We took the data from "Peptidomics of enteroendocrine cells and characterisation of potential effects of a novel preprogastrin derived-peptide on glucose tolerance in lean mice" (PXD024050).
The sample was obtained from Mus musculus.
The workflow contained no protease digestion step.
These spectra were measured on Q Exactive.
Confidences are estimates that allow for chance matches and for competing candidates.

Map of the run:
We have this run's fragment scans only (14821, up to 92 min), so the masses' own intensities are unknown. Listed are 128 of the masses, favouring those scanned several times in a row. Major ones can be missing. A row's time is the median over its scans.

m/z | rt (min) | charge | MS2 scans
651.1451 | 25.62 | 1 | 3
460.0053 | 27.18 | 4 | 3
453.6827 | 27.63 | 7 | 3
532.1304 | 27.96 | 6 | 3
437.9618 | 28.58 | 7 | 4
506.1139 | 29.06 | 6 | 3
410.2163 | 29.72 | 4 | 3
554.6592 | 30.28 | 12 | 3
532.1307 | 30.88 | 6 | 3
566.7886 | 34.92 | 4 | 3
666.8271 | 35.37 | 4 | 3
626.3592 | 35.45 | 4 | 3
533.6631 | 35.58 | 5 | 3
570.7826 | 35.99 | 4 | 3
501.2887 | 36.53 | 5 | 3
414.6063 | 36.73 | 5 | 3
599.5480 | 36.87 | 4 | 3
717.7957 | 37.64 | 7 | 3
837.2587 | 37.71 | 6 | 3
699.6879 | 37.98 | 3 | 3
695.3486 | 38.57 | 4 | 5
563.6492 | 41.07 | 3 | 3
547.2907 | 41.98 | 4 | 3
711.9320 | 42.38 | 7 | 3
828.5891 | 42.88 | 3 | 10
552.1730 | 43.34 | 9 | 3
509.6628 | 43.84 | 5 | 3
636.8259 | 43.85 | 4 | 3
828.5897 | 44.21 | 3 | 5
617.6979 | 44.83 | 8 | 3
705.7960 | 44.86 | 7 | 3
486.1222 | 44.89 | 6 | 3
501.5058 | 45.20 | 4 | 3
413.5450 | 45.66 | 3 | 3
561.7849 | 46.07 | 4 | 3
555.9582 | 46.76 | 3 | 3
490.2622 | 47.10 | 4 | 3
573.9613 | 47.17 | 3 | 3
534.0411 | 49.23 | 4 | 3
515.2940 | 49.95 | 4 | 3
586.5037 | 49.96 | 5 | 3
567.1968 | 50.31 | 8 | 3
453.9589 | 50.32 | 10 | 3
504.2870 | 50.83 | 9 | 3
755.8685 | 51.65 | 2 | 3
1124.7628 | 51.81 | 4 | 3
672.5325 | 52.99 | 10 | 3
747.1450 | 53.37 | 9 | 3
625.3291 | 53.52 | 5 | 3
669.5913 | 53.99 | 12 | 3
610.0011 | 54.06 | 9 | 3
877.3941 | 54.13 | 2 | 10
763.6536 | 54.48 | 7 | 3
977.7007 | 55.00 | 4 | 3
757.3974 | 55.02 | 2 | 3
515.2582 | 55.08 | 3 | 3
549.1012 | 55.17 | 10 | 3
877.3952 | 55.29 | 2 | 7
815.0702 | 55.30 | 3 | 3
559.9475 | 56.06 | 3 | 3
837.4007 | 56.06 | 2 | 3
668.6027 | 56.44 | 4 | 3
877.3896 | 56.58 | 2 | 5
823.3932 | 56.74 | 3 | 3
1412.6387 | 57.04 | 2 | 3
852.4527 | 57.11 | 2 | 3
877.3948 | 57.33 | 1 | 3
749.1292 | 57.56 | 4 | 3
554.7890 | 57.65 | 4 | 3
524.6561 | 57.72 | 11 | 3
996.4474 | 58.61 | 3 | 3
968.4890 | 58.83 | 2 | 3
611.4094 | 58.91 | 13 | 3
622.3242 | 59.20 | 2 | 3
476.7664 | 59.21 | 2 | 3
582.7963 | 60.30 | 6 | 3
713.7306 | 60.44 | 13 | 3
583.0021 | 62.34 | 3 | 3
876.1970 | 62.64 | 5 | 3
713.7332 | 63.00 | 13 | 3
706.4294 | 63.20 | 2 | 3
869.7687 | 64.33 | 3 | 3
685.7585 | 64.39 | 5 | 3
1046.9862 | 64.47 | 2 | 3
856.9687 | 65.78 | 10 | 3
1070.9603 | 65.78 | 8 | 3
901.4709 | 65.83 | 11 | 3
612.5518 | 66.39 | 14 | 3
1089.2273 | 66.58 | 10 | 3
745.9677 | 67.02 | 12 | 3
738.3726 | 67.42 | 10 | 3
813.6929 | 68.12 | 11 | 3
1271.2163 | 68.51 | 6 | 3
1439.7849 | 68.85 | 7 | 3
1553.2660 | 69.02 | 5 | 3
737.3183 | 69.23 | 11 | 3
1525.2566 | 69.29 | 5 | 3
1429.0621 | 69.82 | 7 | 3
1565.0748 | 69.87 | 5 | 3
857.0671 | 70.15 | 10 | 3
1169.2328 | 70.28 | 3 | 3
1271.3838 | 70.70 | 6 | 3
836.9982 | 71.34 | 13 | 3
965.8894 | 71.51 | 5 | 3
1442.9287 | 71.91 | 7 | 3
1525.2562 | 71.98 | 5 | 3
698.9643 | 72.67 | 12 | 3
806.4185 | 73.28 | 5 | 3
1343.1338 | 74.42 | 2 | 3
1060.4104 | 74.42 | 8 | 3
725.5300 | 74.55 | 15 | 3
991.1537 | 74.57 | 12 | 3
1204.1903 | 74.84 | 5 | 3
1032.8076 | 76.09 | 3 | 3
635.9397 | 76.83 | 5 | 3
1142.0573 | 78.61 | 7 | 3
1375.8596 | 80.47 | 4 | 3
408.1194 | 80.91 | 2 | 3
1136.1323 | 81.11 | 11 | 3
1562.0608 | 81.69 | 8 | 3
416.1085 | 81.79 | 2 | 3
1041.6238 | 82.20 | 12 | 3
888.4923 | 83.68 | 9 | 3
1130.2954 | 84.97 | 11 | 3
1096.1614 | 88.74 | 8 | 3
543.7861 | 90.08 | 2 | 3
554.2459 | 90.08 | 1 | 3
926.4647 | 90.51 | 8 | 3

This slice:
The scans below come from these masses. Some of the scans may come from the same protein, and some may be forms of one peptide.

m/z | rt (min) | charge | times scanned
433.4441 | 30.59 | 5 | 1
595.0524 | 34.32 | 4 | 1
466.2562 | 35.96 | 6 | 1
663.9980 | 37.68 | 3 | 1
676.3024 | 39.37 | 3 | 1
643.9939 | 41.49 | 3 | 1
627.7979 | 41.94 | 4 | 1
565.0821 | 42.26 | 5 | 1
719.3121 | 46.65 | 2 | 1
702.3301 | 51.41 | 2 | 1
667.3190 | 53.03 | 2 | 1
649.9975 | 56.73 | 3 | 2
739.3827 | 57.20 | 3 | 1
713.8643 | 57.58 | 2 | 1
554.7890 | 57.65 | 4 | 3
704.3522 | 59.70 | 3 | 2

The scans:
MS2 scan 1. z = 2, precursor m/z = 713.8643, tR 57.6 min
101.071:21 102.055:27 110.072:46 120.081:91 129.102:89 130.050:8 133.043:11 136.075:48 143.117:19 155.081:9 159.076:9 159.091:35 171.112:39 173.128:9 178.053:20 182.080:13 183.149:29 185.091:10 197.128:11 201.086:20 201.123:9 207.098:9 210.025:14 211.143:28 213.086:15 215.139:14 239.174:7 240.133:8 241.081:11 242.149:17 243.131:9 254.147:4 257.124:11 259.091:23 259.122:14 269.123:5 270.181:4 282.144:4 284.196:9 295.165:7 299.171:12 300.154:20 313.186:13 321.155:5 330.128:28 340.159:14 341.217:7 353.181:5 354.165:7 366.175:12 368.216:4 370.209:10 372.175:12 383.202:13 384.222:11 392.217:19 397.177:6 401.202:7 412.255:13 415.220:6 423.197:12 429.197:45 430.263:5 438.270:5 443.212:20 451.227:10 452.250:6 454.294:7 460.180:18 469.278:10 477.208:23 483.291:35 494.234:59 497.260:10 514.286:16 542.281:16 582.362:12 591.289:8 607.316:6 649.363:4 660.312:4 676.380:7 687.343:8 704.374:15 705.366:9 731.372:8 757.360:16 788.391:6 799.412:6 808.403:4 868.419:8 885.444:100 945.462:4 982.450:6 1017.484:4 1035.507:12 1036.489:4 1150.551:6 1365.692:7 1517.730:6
Peak identities: 182.080 y1+, 295.165 y2+, 392.217 y3+, 731.372 y6+, 788.391 y7+, 885.444 y8+, 171.112 b2+, 300.154 b3+, 429.197 b4+, 542.281 b5+, 1035.507 b10+, 868.419 y8-NH3+, 282.144 b3-H2O+, 143.117 a2+, 401.202 a4+, 514.286 a5+, 269.123 int. GPN, 330.128 int. AEE, 340.159 int. PNQ, 354.165 int. EEI-H2O, 366.175 int. PGPN, 372.175 int. EEI, 443.212 int. AEEI, 494.234 int. PGPNQ, 591.289 int. PGPNQP, 101.071 imm. Q, 102.055 imm. E, 136.075 imm. Y
ID: VAEEIPGPNQPLY (0.99)
Protein: Gastrokine-1 (Gkn1, Q9CR36)

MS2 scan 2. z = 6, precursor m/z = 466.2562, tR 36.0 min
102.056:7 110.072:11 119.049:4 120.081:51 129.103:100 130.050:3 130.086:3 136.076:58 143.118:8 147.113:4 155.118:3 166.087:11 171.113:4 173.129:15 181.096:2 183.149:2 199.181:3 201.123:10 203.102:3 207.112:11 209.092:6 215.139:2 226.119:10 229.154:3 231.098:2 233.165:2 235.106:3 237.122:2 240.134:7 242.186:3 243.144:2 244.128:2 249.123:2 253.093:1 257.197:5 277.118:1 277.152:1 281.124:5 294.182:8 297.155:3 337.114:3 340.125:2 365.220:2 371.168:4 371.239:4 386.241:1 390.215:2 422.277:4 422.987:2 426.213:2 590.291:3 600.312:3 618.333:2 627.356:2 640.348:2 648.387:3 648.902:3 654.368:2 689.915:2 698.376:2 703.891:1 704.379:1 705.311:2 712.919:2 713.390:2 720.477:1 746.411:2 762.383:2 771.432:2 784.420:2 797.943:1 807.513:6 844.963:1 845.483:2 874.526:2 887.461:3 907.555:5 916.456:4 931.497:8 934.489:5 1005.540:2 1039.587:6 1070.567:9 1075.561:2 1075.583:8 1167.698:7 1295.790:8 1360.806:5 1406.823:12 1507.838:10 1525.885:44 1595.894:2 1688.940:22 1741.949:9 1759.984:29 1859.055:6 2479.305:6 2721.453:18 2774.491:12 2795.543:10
Peak identities: 166.087 y1+, 294.182 y2+, 422.277 y3+, 720.477 y6+, 807.513 y7+, 1039.587 y9+, 1167.698 y10+, 1295.790 y11+, 648.387 y11++, 712.919 y12++, 1525.885 y13+, 1688.940 y14+, 844.963 y14++, 1759.984 y15+, 1859.055 y16+, 2479.305 y21+, 2721.453 y23+, 590.291 b5+, 705.311 b6+, 277.152 y2-NH3+, 1406.823 y12-H2O+, 1507.838 y13-H2O+, 1741.949 y15-H2O+, 297.155 b3-NH3+, 916.456 b8-H2O+, 143.118 int. VA-CO, 171.113 int. VA, 173.129 int. TV-CO, 201.123 int. TV, 203.102 int. TE-CO, 207.112 int. AY-CO, 231.098 int. TE, 235.106 int. AY, 242.186 int. KI, 243.144 int. NK, 244.128 int. DK, 249.123 int. FE-CO, 257.197 int. KK, 277.118 int. FE, 386.241 int. EKK, 390.215 int. NKF, 102.056 imm. E, 120.081 imm. F, 136.076 imm. Y
ID: ANKFEDKTVAYTEKKMTSGKIKKF (0.99)
Protein: Protein disulfide-isomerase A3 (Pdia3, P27773)

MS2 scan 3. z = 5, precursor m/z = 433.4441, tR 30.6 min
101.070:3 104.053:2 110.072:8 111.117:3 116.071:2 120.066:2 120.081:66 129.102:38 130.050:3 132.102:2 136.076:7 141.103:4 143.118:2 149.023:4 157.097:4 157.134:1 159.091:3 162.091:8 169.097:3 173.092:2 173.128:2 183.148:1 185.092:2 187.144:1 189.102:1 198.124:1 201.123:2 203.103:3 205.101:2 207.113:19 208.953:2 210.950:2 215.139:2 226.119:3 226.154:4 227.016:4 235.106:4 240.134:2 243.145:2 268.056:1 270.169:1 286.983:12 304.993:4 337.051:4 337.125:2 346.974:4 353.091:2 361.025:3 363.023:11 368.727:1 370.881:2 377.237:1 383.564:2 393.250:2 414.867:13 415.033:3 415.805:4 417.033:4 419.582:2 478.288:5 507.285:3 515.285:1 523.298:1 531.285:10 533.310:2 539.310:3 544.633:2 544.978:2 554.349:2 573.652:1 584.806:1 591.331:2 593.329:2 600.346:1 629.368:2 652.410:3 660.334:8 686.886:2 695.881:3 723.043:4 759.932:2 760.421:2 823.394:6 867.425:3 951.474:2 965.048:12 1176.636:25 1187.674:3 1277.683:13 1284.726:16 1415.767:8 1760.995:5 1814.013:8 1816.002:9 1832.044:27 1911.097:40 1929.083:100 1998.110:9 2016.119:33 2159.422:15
Peak identities: 132.102 y1+, 531.285 y5+, 660.334 y6+, 823.394 y7+, 951.474 y8+, 1176.636 y10+, 1277.683 y11+, 695.881 y12++, 759.932 y13++, 1760.995 y15+, 1832.044 y16+, 1929.083 y17+, 965.048 y17++, 2016.119 y18+, 235.106 b2+, 544.978 b14+++, 686.886 y12-H2O++, 1814.013 y16-H2O+, 1911.097 y17-H2O+, 1998.110 y18-H2O+, 207.113 a2+, 141.103 int. PA-CO, 157.097 int. SP-CO, 169.097 int. PA, 185.092 int. SP, 187.144 int. LT-CO, 215.139 int. LT, 226.154 int. PK, 243.145 int. NK, 652.410 int. PANKKL, 120.081 imm. F, 136.076 imm. Y
ID: FSPANKKLTPKKYEGGREL (0.99)
Protein: Protein disulfide-isomerase A3 (Pdia3, P27773)

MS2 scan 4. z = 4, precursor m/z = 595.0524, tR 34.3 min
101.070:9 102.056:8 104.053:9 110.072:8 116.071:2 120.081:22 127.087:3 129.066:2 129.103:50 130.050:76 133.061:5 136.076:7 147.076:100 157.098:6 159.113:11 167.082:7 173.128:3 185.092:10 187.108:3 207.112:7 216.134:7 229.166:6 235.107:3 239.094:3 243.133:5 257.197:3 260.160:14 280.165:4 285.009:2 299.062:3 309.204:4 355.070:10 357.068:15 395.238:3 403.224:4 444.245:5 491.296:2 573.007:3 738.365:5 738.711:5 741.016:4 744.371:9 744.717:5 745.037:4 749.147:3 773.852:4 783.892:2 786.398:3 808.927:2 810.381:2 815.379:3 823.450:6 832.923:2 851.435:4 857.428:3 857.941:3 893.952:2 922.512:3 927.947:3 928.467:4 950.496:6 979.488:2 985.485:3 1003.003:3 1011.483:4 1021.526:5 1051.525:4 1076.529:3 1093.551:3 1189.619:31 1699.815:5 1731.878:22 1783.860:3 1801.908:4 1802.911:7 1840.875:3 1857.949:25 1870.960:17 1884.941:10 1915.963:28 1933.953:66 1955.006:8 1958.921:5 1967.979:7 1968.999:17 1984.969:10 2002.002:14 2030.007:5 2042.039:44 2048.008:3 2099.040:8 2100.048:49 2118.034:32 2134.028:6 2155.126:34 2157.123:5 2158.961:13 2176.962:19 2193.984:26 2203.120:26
Peak identities: 147.076 y1+, 260.160 y2+, 444.245 y4+, 235.107 b2+, 491.296 b4+, 738.365 b6+, 851.435 b7+, 808.927 b13++, 1731.878 b14+, 1802.911 b15+, 1933.953 b16+, 2118.034 b18+, 744.371 b19+++, 129.066 y1-H2O+, 130.050 y1-NH3+, 243.133 y2-NH3+, 985.485 y9-H2O+, 857.428 b14-H2O++, 2100.048 b18-H2O+, 207.112 a2+, 823.450 a7+, 157.098 int. PS-CO, 167.082 int. PS-H2O, 185.092 int. PS, 216.134 int. SK, 257.197 int. KK, 101.070 imm. Q, 104.053 imm. M, 110.072 imm. H, 120.081 imm. F
ID: FSKKSC(cam)IVHRMNKDAMPSLQ (0.99)
Protein: Gastrokine-1 (Gkn1, Q9CR36)

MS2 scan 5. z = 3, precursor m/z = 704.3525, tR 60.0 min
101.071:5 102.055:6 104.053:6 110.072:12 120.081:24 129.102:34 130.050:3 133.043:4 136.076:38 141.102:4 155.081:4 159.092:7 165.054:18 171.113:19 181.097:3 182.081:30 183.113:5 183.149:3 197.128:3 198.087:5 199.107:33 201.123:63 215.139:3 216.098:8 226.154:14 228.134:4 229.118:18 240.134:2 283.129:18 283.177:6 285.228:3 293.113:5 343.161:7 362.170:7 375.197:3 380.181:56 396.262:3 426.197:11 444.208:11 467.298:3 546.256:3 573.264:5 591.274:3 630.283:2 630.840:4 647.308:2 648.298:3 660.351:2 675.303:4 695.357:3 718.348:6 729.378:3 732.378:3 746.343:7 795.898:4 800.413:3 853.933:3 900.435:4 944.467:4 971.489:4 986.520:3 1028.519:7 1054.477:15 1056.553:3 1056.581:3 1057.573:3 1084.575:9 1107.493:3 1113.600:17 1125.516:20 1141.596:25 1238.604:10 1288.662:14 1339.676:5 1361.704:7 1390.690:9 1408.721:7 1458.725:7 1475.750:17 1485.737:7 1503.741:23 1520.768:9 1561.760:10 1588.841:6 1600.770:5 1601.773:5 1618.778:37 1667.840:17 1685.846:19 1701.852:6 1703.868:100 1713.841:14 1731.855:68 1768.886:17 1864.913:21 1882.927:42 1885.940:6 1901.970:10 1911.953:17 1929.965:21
Peak identities: 182.081 y1+, 283.129 y2+, 380.181 y3+, 1054.477 y9+, 1125.516 y10+, 1238.604 y11+, 732.378 y13++, 1520.768 y14+, 1667.840 y15+, 1768.886 y16+, 1882.927 y17+, 229.118 b2+, 343.161 b3+, 444.208 b4+, 591.274 b5+, 648.298 b6+, 1057.573 b10+, 1561.760 b14+, 1618.778 b15+, 1731.855 b16+, 1929.965 b18+, 362.170 y3-H2O+, 1503.741 y14-NH3+, 1864.913 y17-H2O+, 426.197 b4-H2O+, 573.264 b5-H2O+, 630.283 b6-H2O+, 1600.770 b15-H2O+, 1713.841 b16-H2O+, 1911.953 b18-H2O+, 201.123 a2+, 1703.868 a16+, 1901.970 a18+, 155.081 int. GP, 171.113 int. GI, 181.097 int. PT-H2O, 198.087 int. NT-H2O, 199.107 int. PT, 216.098 int. NT, 226.154 int. PK, 228.134 int. LN, 283.177 int. GPK, 396.262 int. GPKI, 467.298 int. PKIAG, 104.053 imm. M, 120.081 imm. F, 133.043 imm. C(cam), 136.076 imm. Y, 1601.773 b15-H2O+ M+1
ID: DLNTFGPKIAGMC(cam)RGIPTY (0.98)
Protein: Gastrokine-1 (Gkn1, Q9CR36)

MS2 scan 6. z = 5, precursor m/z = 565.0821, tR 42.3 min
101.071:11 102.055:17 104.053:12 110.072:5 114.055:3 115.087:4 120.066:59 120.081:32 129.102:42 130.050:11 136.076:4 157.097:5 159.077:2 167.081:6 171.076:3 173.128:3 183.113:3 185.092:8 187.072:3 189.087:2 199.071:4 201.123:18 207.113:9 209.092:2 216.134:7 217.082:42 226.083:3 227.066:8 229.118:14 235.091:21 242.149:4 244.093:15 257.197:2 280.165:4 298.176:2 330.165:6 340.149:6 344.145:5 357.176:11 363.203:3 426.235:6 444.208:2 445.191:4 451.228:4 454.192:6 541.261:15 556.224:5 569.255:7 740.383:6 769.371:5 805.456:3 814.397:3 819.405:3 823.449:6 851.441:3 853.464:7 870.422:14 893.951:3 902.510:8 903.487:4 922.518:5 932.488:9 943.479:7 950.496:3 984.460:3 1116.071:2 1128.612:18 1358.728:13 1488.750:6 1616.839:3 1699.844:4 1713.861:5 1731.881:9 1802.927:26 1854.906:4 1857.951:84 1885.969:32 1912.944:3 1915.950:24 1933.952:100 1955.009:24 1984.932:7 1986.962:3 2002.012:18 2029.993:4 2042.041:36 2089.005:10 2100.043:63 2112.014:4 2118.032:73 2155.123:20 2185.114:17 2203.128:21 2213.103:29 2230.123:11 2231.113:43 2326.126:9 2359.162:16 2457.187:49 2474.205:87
Against scan 4, the neutral mass is about 444.19 Da heavier. The peaks in common include scan 4's b7+, b14+, b15+, b16+ and b18+.
Peak identities: 120.066 y1+, 235.091 y2+, 363.203 b3+, 851.441 b7+, 950.496 b8+, 1488.750 b12+, 1616.839 b13+, 1731.881 b14+, 1802.927 b15+, 1933.952 b16+, 2118.032 b18+, 2231.113 b19+, 1116.071 b19++, 2359.162 b20+, 2474.205 b21+, 102.055 y1-H2O+, 217.082 y2-H2O+, 330.165 y3-H2O+, 445.191 y4-H2O+, 870.422 y8-H2O+, 932.488 b8-H2O+, 1713.861 b14-H2O+, 1915.950 b16-H2O+, 2100.043 b18-H2O+, 2213.103 b19-H2O+, 2457.187 b21-NH3+, 207.113 a2+, 823.449 a7+, 922.518 a8+, 2203.128 a19+, 157.097 int. PS-CO, 159.077 int. DA-CO, 167.081 int. PS-H2O, 173.128 int. SL-CO, 183.113 int. SL-H2O, 185.092 int. PS, 187.072 int. DA, 201.123 int. SL, 216.134 int. SK, 229.118 int. DL, 242.149 int. LQ, 244.093 int. QD, 257.197 int. KK, 280.165 int. PSL-H2O, 298.176 int. PSL, 344.145 int. DLD, 357.176 int. LQD, 426.235 int. PSLQ, 444.208 int. SLQD, 541.261 int. PSLQD, 101.071 imm. Q, 104.053 imm. M, 110.072 imm. H, 120.081 imm. F
ID: FSKKSC(cam)IVHRMNKDAMPSLQDLDT (0.99)
Protein: Gastrokine-1 (Gkn1, Q9CR36)

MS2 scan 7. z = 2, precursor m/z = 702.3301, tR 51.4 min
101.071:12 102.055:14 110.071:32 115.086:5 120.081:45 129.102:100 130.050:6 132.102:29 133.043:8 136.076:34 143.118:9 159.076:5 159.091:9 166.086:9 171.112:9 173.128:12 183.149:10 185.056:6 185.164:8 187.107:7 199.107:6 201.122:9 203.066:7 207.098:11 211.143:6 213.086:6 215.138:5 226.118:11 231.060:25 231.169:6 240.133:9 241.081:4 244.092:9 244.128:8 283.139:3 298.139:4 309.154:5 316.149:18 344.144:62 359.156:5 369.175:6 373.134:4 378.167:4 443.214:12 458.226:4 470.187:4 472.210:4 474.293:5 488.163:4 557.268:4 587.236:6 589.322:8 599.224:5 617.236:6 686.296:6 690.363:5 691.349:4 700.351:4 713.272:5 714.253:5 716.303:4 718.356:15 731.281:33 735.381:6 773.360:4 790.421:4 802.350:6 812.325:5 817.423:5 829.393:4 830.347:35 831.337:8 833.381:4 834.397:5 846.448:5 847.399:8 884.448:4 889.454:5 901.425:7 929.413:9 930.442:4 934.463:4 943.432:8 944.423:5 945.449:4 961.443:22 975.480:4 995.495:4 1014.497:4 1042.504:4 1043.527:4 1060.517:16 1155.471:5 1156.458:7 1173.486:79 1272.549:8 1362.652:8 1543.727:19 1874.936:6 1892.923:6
Peak identities: 132.102 y1+, 231.169 y2+, 474.293 y4+, 589.322 y5+, 718.356 y6+, 847.399 y7+, 961.443 y8+, 1060.517 y9+, 231.060 b2+, 344.144 b3+, 443.214 b4+, 686.296 b6+, 1173.486 b10+, 1272.549 b11+, 700.351 y6-H2O+, 829.393 y7-H2O+, 943.432 y8-H2O+, 944.423 y8-NH3+, 1042.504 y9-H2O+, 1155.471 b10-H2O+, 1156.458 b10-NH3+, 203.066 a2+, 316.149 a3+, 359.156 int. DKD, 373.134 int. NEE, 458.226 int. DKDV, 488.163 int. NEED, 102.055 imm. E
ID: DDIVNEEDKDVL (0.99)
Protein: Protein disulfide-isomerase A3 (Pdia3, P27773)

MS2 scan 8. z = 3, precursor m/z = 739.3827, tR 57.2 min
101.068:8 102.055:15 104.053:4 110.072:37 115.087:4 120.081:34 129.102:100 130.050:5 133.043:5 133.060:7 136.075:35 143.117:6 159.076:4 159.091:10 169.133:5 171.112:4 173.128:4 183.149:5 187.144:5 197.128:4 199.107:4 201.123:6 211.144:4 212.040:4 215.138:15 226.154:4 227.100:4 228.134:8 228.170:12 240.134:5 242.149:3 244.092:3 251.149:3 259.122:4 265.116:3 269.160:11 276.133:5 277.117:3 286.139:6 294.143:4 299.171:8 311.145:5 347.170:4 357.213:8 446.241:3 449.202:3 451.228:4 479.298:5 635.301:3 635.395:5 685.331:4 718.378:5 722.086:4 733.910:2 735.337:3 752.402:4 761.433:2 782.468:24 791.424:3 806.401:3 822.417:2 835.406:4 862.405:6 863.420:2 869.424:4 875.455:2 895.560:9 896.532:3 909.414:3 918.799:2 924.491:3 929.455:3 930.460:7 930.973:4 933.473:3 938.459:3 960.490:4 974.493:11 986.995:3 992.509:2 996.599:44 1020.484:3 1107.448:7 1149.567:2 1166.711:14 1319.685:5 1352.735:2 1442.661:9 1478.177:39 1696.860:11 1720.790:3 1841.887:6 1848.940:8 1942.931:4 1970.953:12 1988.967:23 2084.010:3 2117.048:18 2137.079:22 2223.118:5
Peak identities: 269.160 y2+, 479.298 y4+, 635.395 y5+, 782.468 y6+, 895.560 y7+, 996.599 y8+, 1166.711 y10+, 733.910 y13++, 791.424 y14++, 1696.860 y15+, 930.460 y16++, 1988.967 y17+, 2117.048 y18+, 228.170 b2+, 357.213 b3+, 635.301 b5+, 1107.448 b10+, 869.424 b15++, 974.493 b17++, 251.149 y2-H2O+, 1841.887 y16-H2O+, 1970.953 y17-H2O+, 211.144 b2-NH3+, 1720.790 b15-NH3+, 143.117 int. GI-CO, 171.112 int. GI, 187.144 int. IT-CO, 197.128 int. IT-H2O, 215.138 int. IT, 244.092 int. GEG, 102.055 imm. E, 110.072 imm. H, 120.081 imm. F, 136.075 imm. Y
ID: VKEYDDNGEGITIFRPLHL (0.99)
Protein: Protein disulfide-isomerase A3 (Pdia3, P27773)

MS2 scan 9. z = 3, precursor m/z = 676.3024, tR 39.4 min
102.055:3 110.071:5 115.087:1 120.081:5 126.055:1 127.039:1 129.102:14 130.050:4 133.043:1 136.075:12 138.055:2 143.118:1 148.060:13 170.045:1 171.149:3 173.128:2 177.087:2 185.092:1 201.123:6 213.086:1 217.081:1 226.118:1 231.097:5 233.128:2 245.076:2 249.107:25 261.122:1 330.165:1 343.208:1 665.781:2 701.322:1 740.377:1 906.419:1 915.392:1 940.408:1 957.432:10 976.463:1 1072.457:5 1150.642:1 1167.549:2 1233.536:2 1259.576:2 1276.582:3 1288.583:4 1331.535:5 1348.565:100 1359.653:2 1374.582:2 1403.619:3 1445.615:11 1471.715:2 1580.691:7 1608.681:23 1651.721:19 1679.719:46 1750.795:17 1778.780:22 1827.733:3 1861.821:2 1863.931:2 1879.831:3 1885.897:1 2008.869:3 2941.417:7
Peak identities: 148.060 y1+, 249.107 y2+, 1750.795 y15+, 1233.536 b10+, 1348.565 b11+, 1445.615 b12+, 1608.681 b13+, 1679.719 b14+, 1778.780 b15+, 1879.831 b16+, 940.408 b16++, 130.050 y1-H2O+, 231.097 y2-H2O+, 330.165 y3-H2O+, 1331.535 b11-NH3+, 665.781 b11-H2O++, 1861.821 b16-H2O+, 1580.691 a13+, 1651.721 a14+, 173.128 int. VT-CO, 185.092 int. PS, 201.123 int. VT, 213.086 int. DP, 217.081 int. ED-CO, 233.128 int. PY-CO, 245.076 int. ED, 261.122 int. PY, 102.055 imm. E, 120.081 imm. F, 133.043 imm. C(cam), 136.075 imm. Y
ID: FEDRRPSANC(cam)DPYAVTE (0.99)
Protein: Glutamine synthetase (Glul, P15105)

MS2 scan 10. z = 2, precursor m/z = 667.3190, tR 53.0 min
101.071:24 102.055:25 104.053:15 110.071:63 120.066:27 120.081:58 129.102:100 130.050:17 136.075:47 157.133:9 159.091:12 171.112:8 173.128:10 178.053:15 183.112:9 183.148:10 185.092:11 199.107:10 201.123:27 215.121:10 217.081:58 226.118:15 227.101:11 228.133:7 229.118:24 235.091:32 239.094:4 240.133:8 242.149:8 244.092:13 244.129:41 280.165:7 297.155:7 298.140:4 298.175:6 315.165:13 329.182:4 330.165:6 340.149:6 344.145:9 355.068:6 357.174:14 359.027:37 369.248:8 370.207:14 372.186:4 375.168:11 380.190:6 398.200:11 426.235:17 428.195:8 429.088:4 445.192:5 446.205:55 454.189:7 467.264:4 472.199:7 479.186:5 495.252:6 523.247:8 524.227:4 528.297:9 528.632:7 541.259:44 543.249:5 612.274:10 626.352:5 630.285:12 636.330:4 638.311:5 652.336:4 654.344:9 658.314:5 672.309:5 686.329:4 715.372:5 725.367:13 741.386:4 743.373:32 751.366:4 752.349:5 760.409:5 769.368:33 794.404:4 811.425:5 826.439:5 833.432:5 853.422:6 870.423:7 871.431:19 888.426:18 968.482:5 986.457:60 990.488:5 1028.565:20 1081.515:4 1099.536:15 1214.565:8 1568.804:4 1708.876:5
Compared with scan 6, the neutral mass is about 1487.75 Da lighter. Recurring here: scan 6's y1+ and y2+. Shifted by that mass, divided by the ion's charge: scan 6's b14+ to 244.129 (b2+ here), b16+ to 446.205 (b4+ here), b18+ to 630.285 (b6+ here), b19+ to 743.373 (b7+ here), b19++ to 372.186 (b7++ here).
Peak identities: 120.066 y1+, 235.091 y2+, 888.426 y8+, 244.129 b2+, 315.165 b3+, 446.205 b4+, 630.285 b6+, 743.373 b7+, 372.186 b7++, 871.431 b8+, 986.457 b9+, 1099.536 b10+, 1214.565 b11+, 102.055 y1-H2O+, 217.081 y2-H2O+, 330.165 y3-H2O+, 445.192 y4-H2O+, 686.329 y6-H2O+, 870.423 y8-H2O+, 226.118 b2-H2O+, 227.101 b2-NH3+, 297.155 b3-H2O+, 298.140 b3-NH3+, 428.195 b4-H2O+, 612.274 b6-H2O+, 725.367 b7-H2O+, 853.422 b8-H2O+, 658.314 prec-H2O++, 280.165 int. PSL-H2O, 298.175 int. PSL, 329.182 int. SLQ, 344.145 int. DLD, 357.174 int. LQD, 426.235 int. PSLQ, 472.199 int. QDLD, 541.259 int. PSLQD, 654.344 int. PSLQDL, 101.071 imm. Q, 104.053 imm. M
ID: KDAMPSLQDLDT (0.99)
Protein: Gastrokine-1 (Gkn1, Q9CR36)

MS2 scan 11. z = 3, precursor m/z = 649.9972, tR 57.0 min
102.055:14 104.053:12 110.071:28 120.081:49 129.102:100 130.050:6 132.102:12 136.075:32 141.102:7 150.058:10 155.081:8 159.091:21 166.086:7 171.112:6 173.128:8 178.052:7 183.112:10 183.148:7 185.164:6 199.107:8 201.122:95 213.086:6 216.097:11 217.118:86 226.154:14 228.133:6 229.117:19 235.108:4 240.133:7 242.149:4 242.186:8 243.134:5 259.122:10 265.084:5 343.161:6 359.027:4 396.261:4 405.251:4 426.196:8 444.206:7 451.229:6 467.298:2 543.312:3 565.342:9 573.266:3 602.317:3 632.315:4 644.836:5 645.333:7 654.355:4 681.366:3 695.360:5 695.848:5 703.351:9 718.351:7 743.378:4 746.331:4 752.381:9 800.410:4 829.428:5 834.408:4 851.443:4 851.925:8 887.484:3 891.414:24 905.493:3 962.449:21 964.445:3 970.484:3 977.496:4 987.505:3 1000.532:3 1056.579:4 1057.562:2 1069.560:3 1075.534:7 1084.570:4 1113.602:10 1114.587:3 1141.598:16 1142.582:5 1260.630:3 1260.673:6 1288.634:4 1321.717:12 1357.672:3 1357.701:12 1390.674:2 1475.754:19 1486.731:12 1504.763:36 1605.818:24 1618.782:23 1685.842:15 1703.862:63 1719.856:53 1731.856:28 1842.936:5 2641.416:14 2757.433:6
Relative to scan 5, this peptide measures about 163.07 Da lighter. Shared peaks include scan 5's b2+, b3+, b4+, b10+, b15+ and b16+. Shifted by that mass: that scan's y3+ to 217.118 (y2+ here), y9+ to 891.414 (y8+ here), y10+ to 962.449 (y9+ here), y11+ to 1075.534 (y10+ here), y14+ to 1357.701 (y13+ here).
Peak identities: 217.118 y2+, 703.351 y6+, 891.414 y8+, 962.449 y9+, 1075.534 y10+, 602.317 y11++, 1357.701 y13+, 1504.763 y14+, 1605.818 y15+, 1719.856 y16+, 229.117 b2+, 343.161 b3+, 444.206 b4+, 1057.562 b10+, 1114.587 b11+, 1618.782 b15+, 1731.856 b16+, 102.055 y1-H2O+, 199.107 y2-H2O+, 851.925 y16-NH3++, 426.196 b4-H2O+, 573.266 b5-H2O+, 201.122 a2+, 1703.862 a16+, 155.081 int. GP, 171.112 int. GI, 216.097 int. NT, 226.154 int. PK, 228.133 int. LN, 242.149 int. IAG, 242.186 int. KI, 396.261 int. GPKI, 467.298 int. PKIAG, 104.053 imm. M, 120.081 imm. F
ID: DLNTFGPKIAGMC(cam)RGIPT (0.99)
Protein: Gastrokine-1 (Gkn1, Q9CR36)

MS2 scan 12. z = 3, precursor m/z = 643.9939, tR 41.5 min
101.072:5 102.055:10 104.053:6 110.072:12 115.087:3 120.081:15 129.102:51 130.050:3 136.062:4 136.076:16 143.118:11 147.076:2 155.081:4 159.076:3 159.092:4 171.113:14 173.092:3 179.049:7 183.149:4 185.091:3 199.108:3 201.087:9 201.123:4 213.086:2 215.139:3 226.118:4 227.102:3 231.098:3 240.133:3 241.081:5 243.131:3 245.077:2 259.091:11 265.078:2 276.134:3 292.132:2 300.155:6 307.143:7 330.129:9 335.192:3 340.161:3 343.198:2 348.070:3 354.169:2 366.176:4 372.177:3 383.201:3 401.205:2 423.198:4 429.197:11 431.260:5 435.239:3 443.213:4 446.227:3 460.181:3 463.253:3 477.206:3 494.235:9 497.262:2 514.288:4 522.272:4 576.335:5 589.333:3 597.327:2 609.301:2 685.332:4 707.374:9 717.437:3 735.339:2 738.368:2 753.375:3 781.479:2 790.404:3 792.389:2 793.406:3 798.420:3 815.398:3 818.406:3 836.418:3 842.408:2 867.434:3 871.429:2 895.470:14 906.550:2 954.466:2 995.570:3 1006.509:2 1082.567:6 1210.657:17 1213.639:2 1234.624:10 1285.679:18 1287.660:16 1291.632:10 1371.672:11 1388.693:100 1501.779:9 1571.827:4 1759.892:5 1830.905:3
Relative to scan 1, this peptide measures about 503.25 Da heavier. The peaks in common include scan 1's b2+, b3+ and b4+. Moved by the same mass: that scan's y1+ to 685.332 (y5+ here), y2+ to 798.420 (y6+ here), y3+ to 895.470 (y7+ here), y6+ to 1234.624 (y10+ here), y7+ to 1291.632 (y11+ here).
Peak identities: 179.049 y1+, 307.143 y2+, 435.239 y3+, 522.272 y4+, 685.332 y5+, 798.420 y6+, 895.470 y7+, 1234.624 y10+, 1291.632 y11+, 1388.693 y12+, 1501.779 y13+, 1830.905 y16+, 171.113 b2+, 300.155 b3+, 429.197 b4+, 793.406 b8+, 1006.509 y8-NH3+, 609.301 y10-NH3++, 1371.672 y12-NH3+, 871.429 y15-H2O++, 143.118 a2+, 401.205 a4+, 330.129 int. AEE, 340.161 int. PNQ, 354.169 int. EEI-H2O, 366.176 int. PGPN, 372.177 int. EEI, 443.213 int. AEEI, 494.235 int. PGPNQ, 589.333 int. PLYSK, 101.072 imm. Q, 102.055 imm. E, 136.076 imm. Y
ID: VAEEIPGPNQPLYSKKC(cam) (0.99)
Protein: Gastrokine-1 (Gkn1, Q9CR36)

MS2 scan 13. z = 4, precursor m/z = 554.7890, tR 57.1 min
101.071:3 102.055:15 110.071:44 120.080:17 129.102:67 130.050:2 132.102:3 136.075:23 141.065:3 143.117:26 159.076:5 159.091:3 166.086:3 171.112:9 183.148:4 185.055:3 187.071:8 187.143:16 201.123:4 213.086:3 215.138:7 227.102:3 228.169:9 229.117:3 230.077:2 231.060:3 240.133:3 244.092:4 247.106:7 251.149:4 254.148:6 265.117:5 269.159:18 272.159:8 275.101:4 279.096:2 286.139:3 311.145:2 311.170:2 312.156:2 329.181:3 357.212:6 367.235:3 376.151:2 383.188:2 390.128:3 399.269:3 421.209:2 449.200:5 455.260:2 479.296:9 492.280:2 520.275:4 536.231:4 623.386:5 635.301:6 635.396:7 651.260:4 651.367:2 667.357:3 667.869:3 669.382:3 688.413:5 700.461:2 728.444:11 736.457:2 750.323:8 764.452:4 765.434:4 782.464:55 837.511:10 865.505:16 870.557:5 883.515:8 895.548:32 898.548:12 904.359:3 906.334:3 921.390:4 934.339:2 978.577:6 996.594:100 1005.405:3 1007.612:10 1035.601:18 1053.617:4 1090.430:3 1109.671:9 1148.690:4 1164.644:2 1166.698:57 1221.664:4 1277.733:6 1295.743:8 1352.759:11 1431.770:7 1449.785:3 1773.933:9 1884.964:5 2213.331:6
Same neutral mass as scan 8, at another charge and at about the same time. Shared peaks include that scan's b5+, y2+, y4+, y5+, y6+, y7+, y8+ and y10+.
Peak identities: 132.102 y1+, 269.159 y2+, 479.296 y4+, 635.396 y5+, 782.464 y6+, 895.548 y7+, 996.594 y8+, 1109.671 y9+, 1166.698 y10+, 1295.743 y11+, 1352.759 y12+, 228.169 b2+, 357.212 b3+, 520.275 b4+, 635.301 b5+, 750.323 b6+, 921.390 b8+, 251.149 y2-H2O+, 765.434 y6-NH3+, 978.577 y8-H2O+, 1148.690 y10-H2O+, 1277.733 y11-H2O+, 1449.785 y13-NH3+, 904.359 b8-NH3+, 1090.430 b10-NH3+, 492.280 a4+, 143.117 int. GI-CO, 159.076 int. GE-CO, 171.112 int. GI, 187.071 int. GE, 187.143 int. IT-CO, 215.138 int. IT, 230.077 int. DN, 231.060 int. DD, 244.092 int. GEG, 254.148 int. GIT-H2O, 272.159 int. GIT, 279.096 int. YD, 421.209 int. KEY, 536.231 int. KEYD, 102.055 imm. E, 110.071 imm. H, 120.080 imm. F, 136.075 imm. Y
ID: VKEYDDNGEGITIFRPLHL (0.98)
Protein: Protein disulfide-isomerase A3 (Pdia3, P27773)

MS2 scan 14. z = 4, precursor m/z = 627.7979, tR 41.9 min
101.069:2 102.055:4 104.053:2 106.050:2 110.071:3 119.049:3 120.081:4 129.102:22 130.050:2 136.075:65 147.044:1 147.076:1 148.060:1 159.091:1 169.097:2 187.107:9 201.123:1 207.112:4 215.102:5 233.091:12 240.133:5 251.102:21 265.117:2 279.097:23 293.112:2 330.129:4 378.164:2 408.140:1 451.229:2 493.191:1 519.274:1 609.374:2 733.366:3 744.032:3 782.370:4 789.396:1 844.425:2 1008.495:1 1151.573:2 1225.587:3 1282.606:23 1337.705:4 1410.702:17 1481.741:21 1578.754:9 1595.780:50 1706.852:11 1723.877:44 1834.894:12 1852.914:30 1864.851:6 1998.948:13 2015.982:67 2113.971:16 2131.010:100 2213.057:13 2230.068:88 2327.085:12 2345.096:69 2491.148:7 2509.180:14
Peak identities: 519.274 y4+, 1225.587 y9+, 1282.606 y10+, 1410.702 y11+, 1481.741 y12+, 1595.780 y13+, 1723.877 y14+, 1852.914 y15+, 2015.982 y16+, 1008.495 y16++, 2131.010 y17+, 2230.068 y18+, 744.032 y18+++, 2345.096 y19+, 782.370 y19+++, 279.097 b2+, 378.164 b3+, 493.191 b4+, 844.425 y6-NH3+, 1578.754 y13-NH3+, 789.396 y13-H2O++, 1706.852 y14-NH3+, 1834.894 y15-H2O+, 1998.948 y16-NH3+, 2113.971 y17-NH3+, 2213.057 y18-NH3+, 2327.085 y19-H2O+, 251.102 a2+, 187.107 int. DV-CO, 215.102 int. DV, 265.117 int. YE-CO, 293.112 int. YE, 330.129 int. DVD, 408.140 int. DYE, 102.055 imm. E, 104.053 imm. M, 136.075 imm. Y, 159.091 imm. W
ID: YDVDYEKNAKGSNYWRNRVM (0.99)
Protein: Protein disulfide-isomerase A3 (Pdia3, P27773)

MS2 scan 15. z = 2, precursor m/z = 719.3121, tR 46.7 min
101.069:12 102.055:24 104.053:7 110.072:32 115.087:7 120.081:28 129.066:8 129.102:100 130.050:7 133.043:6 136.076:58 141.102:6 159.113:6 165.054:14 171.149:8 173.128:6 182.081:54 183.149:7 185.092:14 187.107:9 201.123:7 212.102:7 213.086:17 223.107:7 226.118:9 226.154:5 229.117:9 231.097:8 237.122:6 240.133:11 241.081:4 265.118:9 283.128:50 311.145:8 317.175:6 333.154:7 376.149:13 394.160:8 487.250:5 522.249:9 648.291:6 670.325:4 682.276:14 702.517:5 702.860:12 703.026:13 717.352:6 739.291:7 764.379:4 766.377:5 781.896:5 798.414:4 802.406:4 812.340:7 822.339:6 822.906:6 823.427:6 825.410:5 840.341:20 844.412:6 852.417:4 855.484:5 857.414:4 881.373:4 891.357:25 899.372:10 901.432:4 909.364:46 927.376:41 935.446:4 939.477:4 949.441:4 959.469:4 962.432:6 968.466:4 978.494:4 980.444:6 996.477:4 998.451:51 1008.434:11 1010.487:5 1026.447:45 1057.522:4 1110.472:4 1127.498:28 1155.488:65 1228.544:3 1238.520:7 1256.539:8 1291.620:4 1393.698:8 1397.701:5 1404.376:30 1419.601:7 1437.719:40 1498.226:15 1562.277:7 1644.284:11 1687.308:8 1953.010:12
Peak identities: 182.081 y1+, 283.128 y2+, 522.249 b4+, 682.276 b5+, 739.291 b6+, 840.341 b7+, 927.376 b8+, 1026.447 b9+, 1155.488 b10+, 1256.539 b11+, 265.118 y2-H2O+, 394.160 y3-H2O+, 822.339 b7-H2O+, 909.364 b8-H2O+, 1008.434 b9-H2O+, 1238.520 b11-H2O+, 998.451 a9+, 1127.498 a10+, 1228.544 a11+, 102.055 imm. E, 104.053 imm. M, 120.081 imm. F, 133.043 imm. C(cam), 136.076 imm. Y
ID: RMSFC(cam)GTSVETY (0.99)
Protein: Gastrokine-1 (Gkn1, Q9CR36)

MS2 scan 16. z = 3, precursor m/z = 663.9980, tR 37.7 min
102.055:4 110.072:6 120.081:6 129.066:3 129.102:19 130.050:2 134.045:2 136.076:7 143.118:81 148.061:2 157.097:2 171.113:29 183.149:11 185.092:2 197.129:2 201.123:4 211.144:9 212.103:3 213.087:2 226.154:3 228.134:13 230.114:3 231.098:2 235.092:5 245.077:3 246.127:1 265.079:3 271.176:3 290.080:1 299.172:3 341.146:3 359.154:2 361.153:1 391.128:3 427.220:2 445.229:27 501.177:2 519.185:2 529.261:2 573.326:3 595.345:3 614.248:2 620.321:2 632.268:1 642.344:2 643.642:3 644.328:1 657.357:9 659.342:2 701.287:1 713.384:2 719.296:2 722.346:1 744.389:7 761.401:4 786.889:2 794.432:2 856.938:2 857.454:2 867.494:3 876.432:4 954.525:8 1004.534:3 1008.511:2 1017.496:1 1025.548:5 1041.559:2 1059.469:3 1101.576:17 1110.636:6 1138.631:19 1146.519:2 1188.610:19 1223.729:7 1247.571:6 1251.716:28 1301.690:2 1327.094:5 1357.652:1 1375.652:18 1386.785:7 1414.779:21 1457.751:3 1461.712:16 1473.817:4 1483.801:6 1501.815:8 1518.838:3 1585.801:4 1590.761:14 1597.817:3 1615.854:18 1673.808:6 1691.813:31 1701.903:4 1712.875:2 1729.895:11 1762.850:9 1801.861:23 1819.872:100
Peak identities: 148.061 y1+, 235.092 y2+, 445.229 y4+, 573.326 y5+, 761.401 y7+, 876.432 y8+, 1004.534 y9+, 1101.576 y10+, 1188.610 y11+, 1301.690 y12+, 1461.712 y13+, 1590.761 y14+, 1691.813 y15+, 1762.850 y16+, 1819.872 y17+, 171.113 b2+, 228.134 b3+, 299.172 b4+, 529.261 b6+, 130.050 y1-H2O+, 427.220 y4-H2O+, 642.344 y12-H2O++, 786.889 y14-H2O++, 1673.808 y15-H2O+, 1801.861 y17-H2O+, 143.118 a2+, 271.176 a4+, 129.066 int. GA, 129.102 int. VG-CO, 157.097 int. VG, 183.149 int. PI-CO, 185.092 int. SP, 201.123 int. IS, 211.144 int. PI, 212.103 int. GAT-H2O, 213.087 int. TE-H2O, 226.154 int. PK, 230.114 int. GAT, 231.098 int. TE, 290.080 int. EC(cam), 359.154 int. GATE, 361.153 int. C(cam)IS, 391.128 int. TEC(cam), 657.357 int. PKDSTK, 102.055 imm. E
ID: AVGATEC(cam)ISPKDSTKPISE (0.99)
Protein: All-trans-retinol dehydrogenase [NAD(+)] ADH7 (Adh7, Q64437)

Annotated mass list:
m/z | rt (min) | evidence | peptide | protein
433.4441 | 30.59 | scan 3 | FSPANKKLTPKKYEGGREL | Pdia3
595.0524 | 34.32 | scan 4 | FSKKSC(cam)IVHRMNKDAMPSLQ | Gkn1
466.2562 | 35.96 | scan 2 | ANKFEDKTVAYTEKKMTSGKIKKF | Pdia3
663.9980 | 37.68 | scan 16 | AVGATEC(cam)ISPKDSTKPISE | Adh7
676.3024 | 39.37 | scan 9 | FEDRRPSANC(cam)DPYAVTE | Glul
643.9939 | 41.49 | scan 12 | VAEEIPGPNQPLYSKKC(cam) | Gkn1
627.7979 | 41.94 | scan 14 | YDVDYEKNAKGSNYWRNRVM | Pdia3
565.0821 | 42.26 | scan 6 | FSKKSC(cam)IVHRMNKDAMPSLQDLDT | Gkn1
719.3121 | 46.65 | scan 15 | RMSFC(cam)GTSVETY | Gkn1
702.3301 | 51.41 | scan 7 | DDIVNEEDKDVL | Pdia3
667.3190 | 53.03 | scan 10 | KDAMPSLQDLDT | Gkn1
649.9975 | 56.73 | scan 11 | DLNTFGPKIAGMC(cam)RGIPT | Gkn1
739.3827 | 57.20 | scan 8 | VKEYDDNGEGITIFRPLHL | Pdia3
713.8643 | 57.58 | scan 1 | VAEEIPGPNQPLY | Gkn1
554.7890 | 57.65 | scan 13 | VKEYDDNGEGITIFRPLHL | Pdia3
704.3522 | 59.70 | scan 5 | DLNTFGPKIAGMC(cam)RGIPTY | Gkn1

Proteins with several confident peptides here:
- Scans 1, 4, 5, 6, 10, 11, 12 and 15: 8 peptides of Gastrokine-1 (Gkn1, Q9CR36). These scans cover residues 76-99, 128-163 and 173-184 of its 184 residues.
- Scans 2, 3, 7, 8, 13 and 14: 5 peptides of Protein disulfide-isomerase A3 (Pdia3, P27773). These scans cover residues 193-235, 265-284, 387-398 and 455-473 of its 505 residues.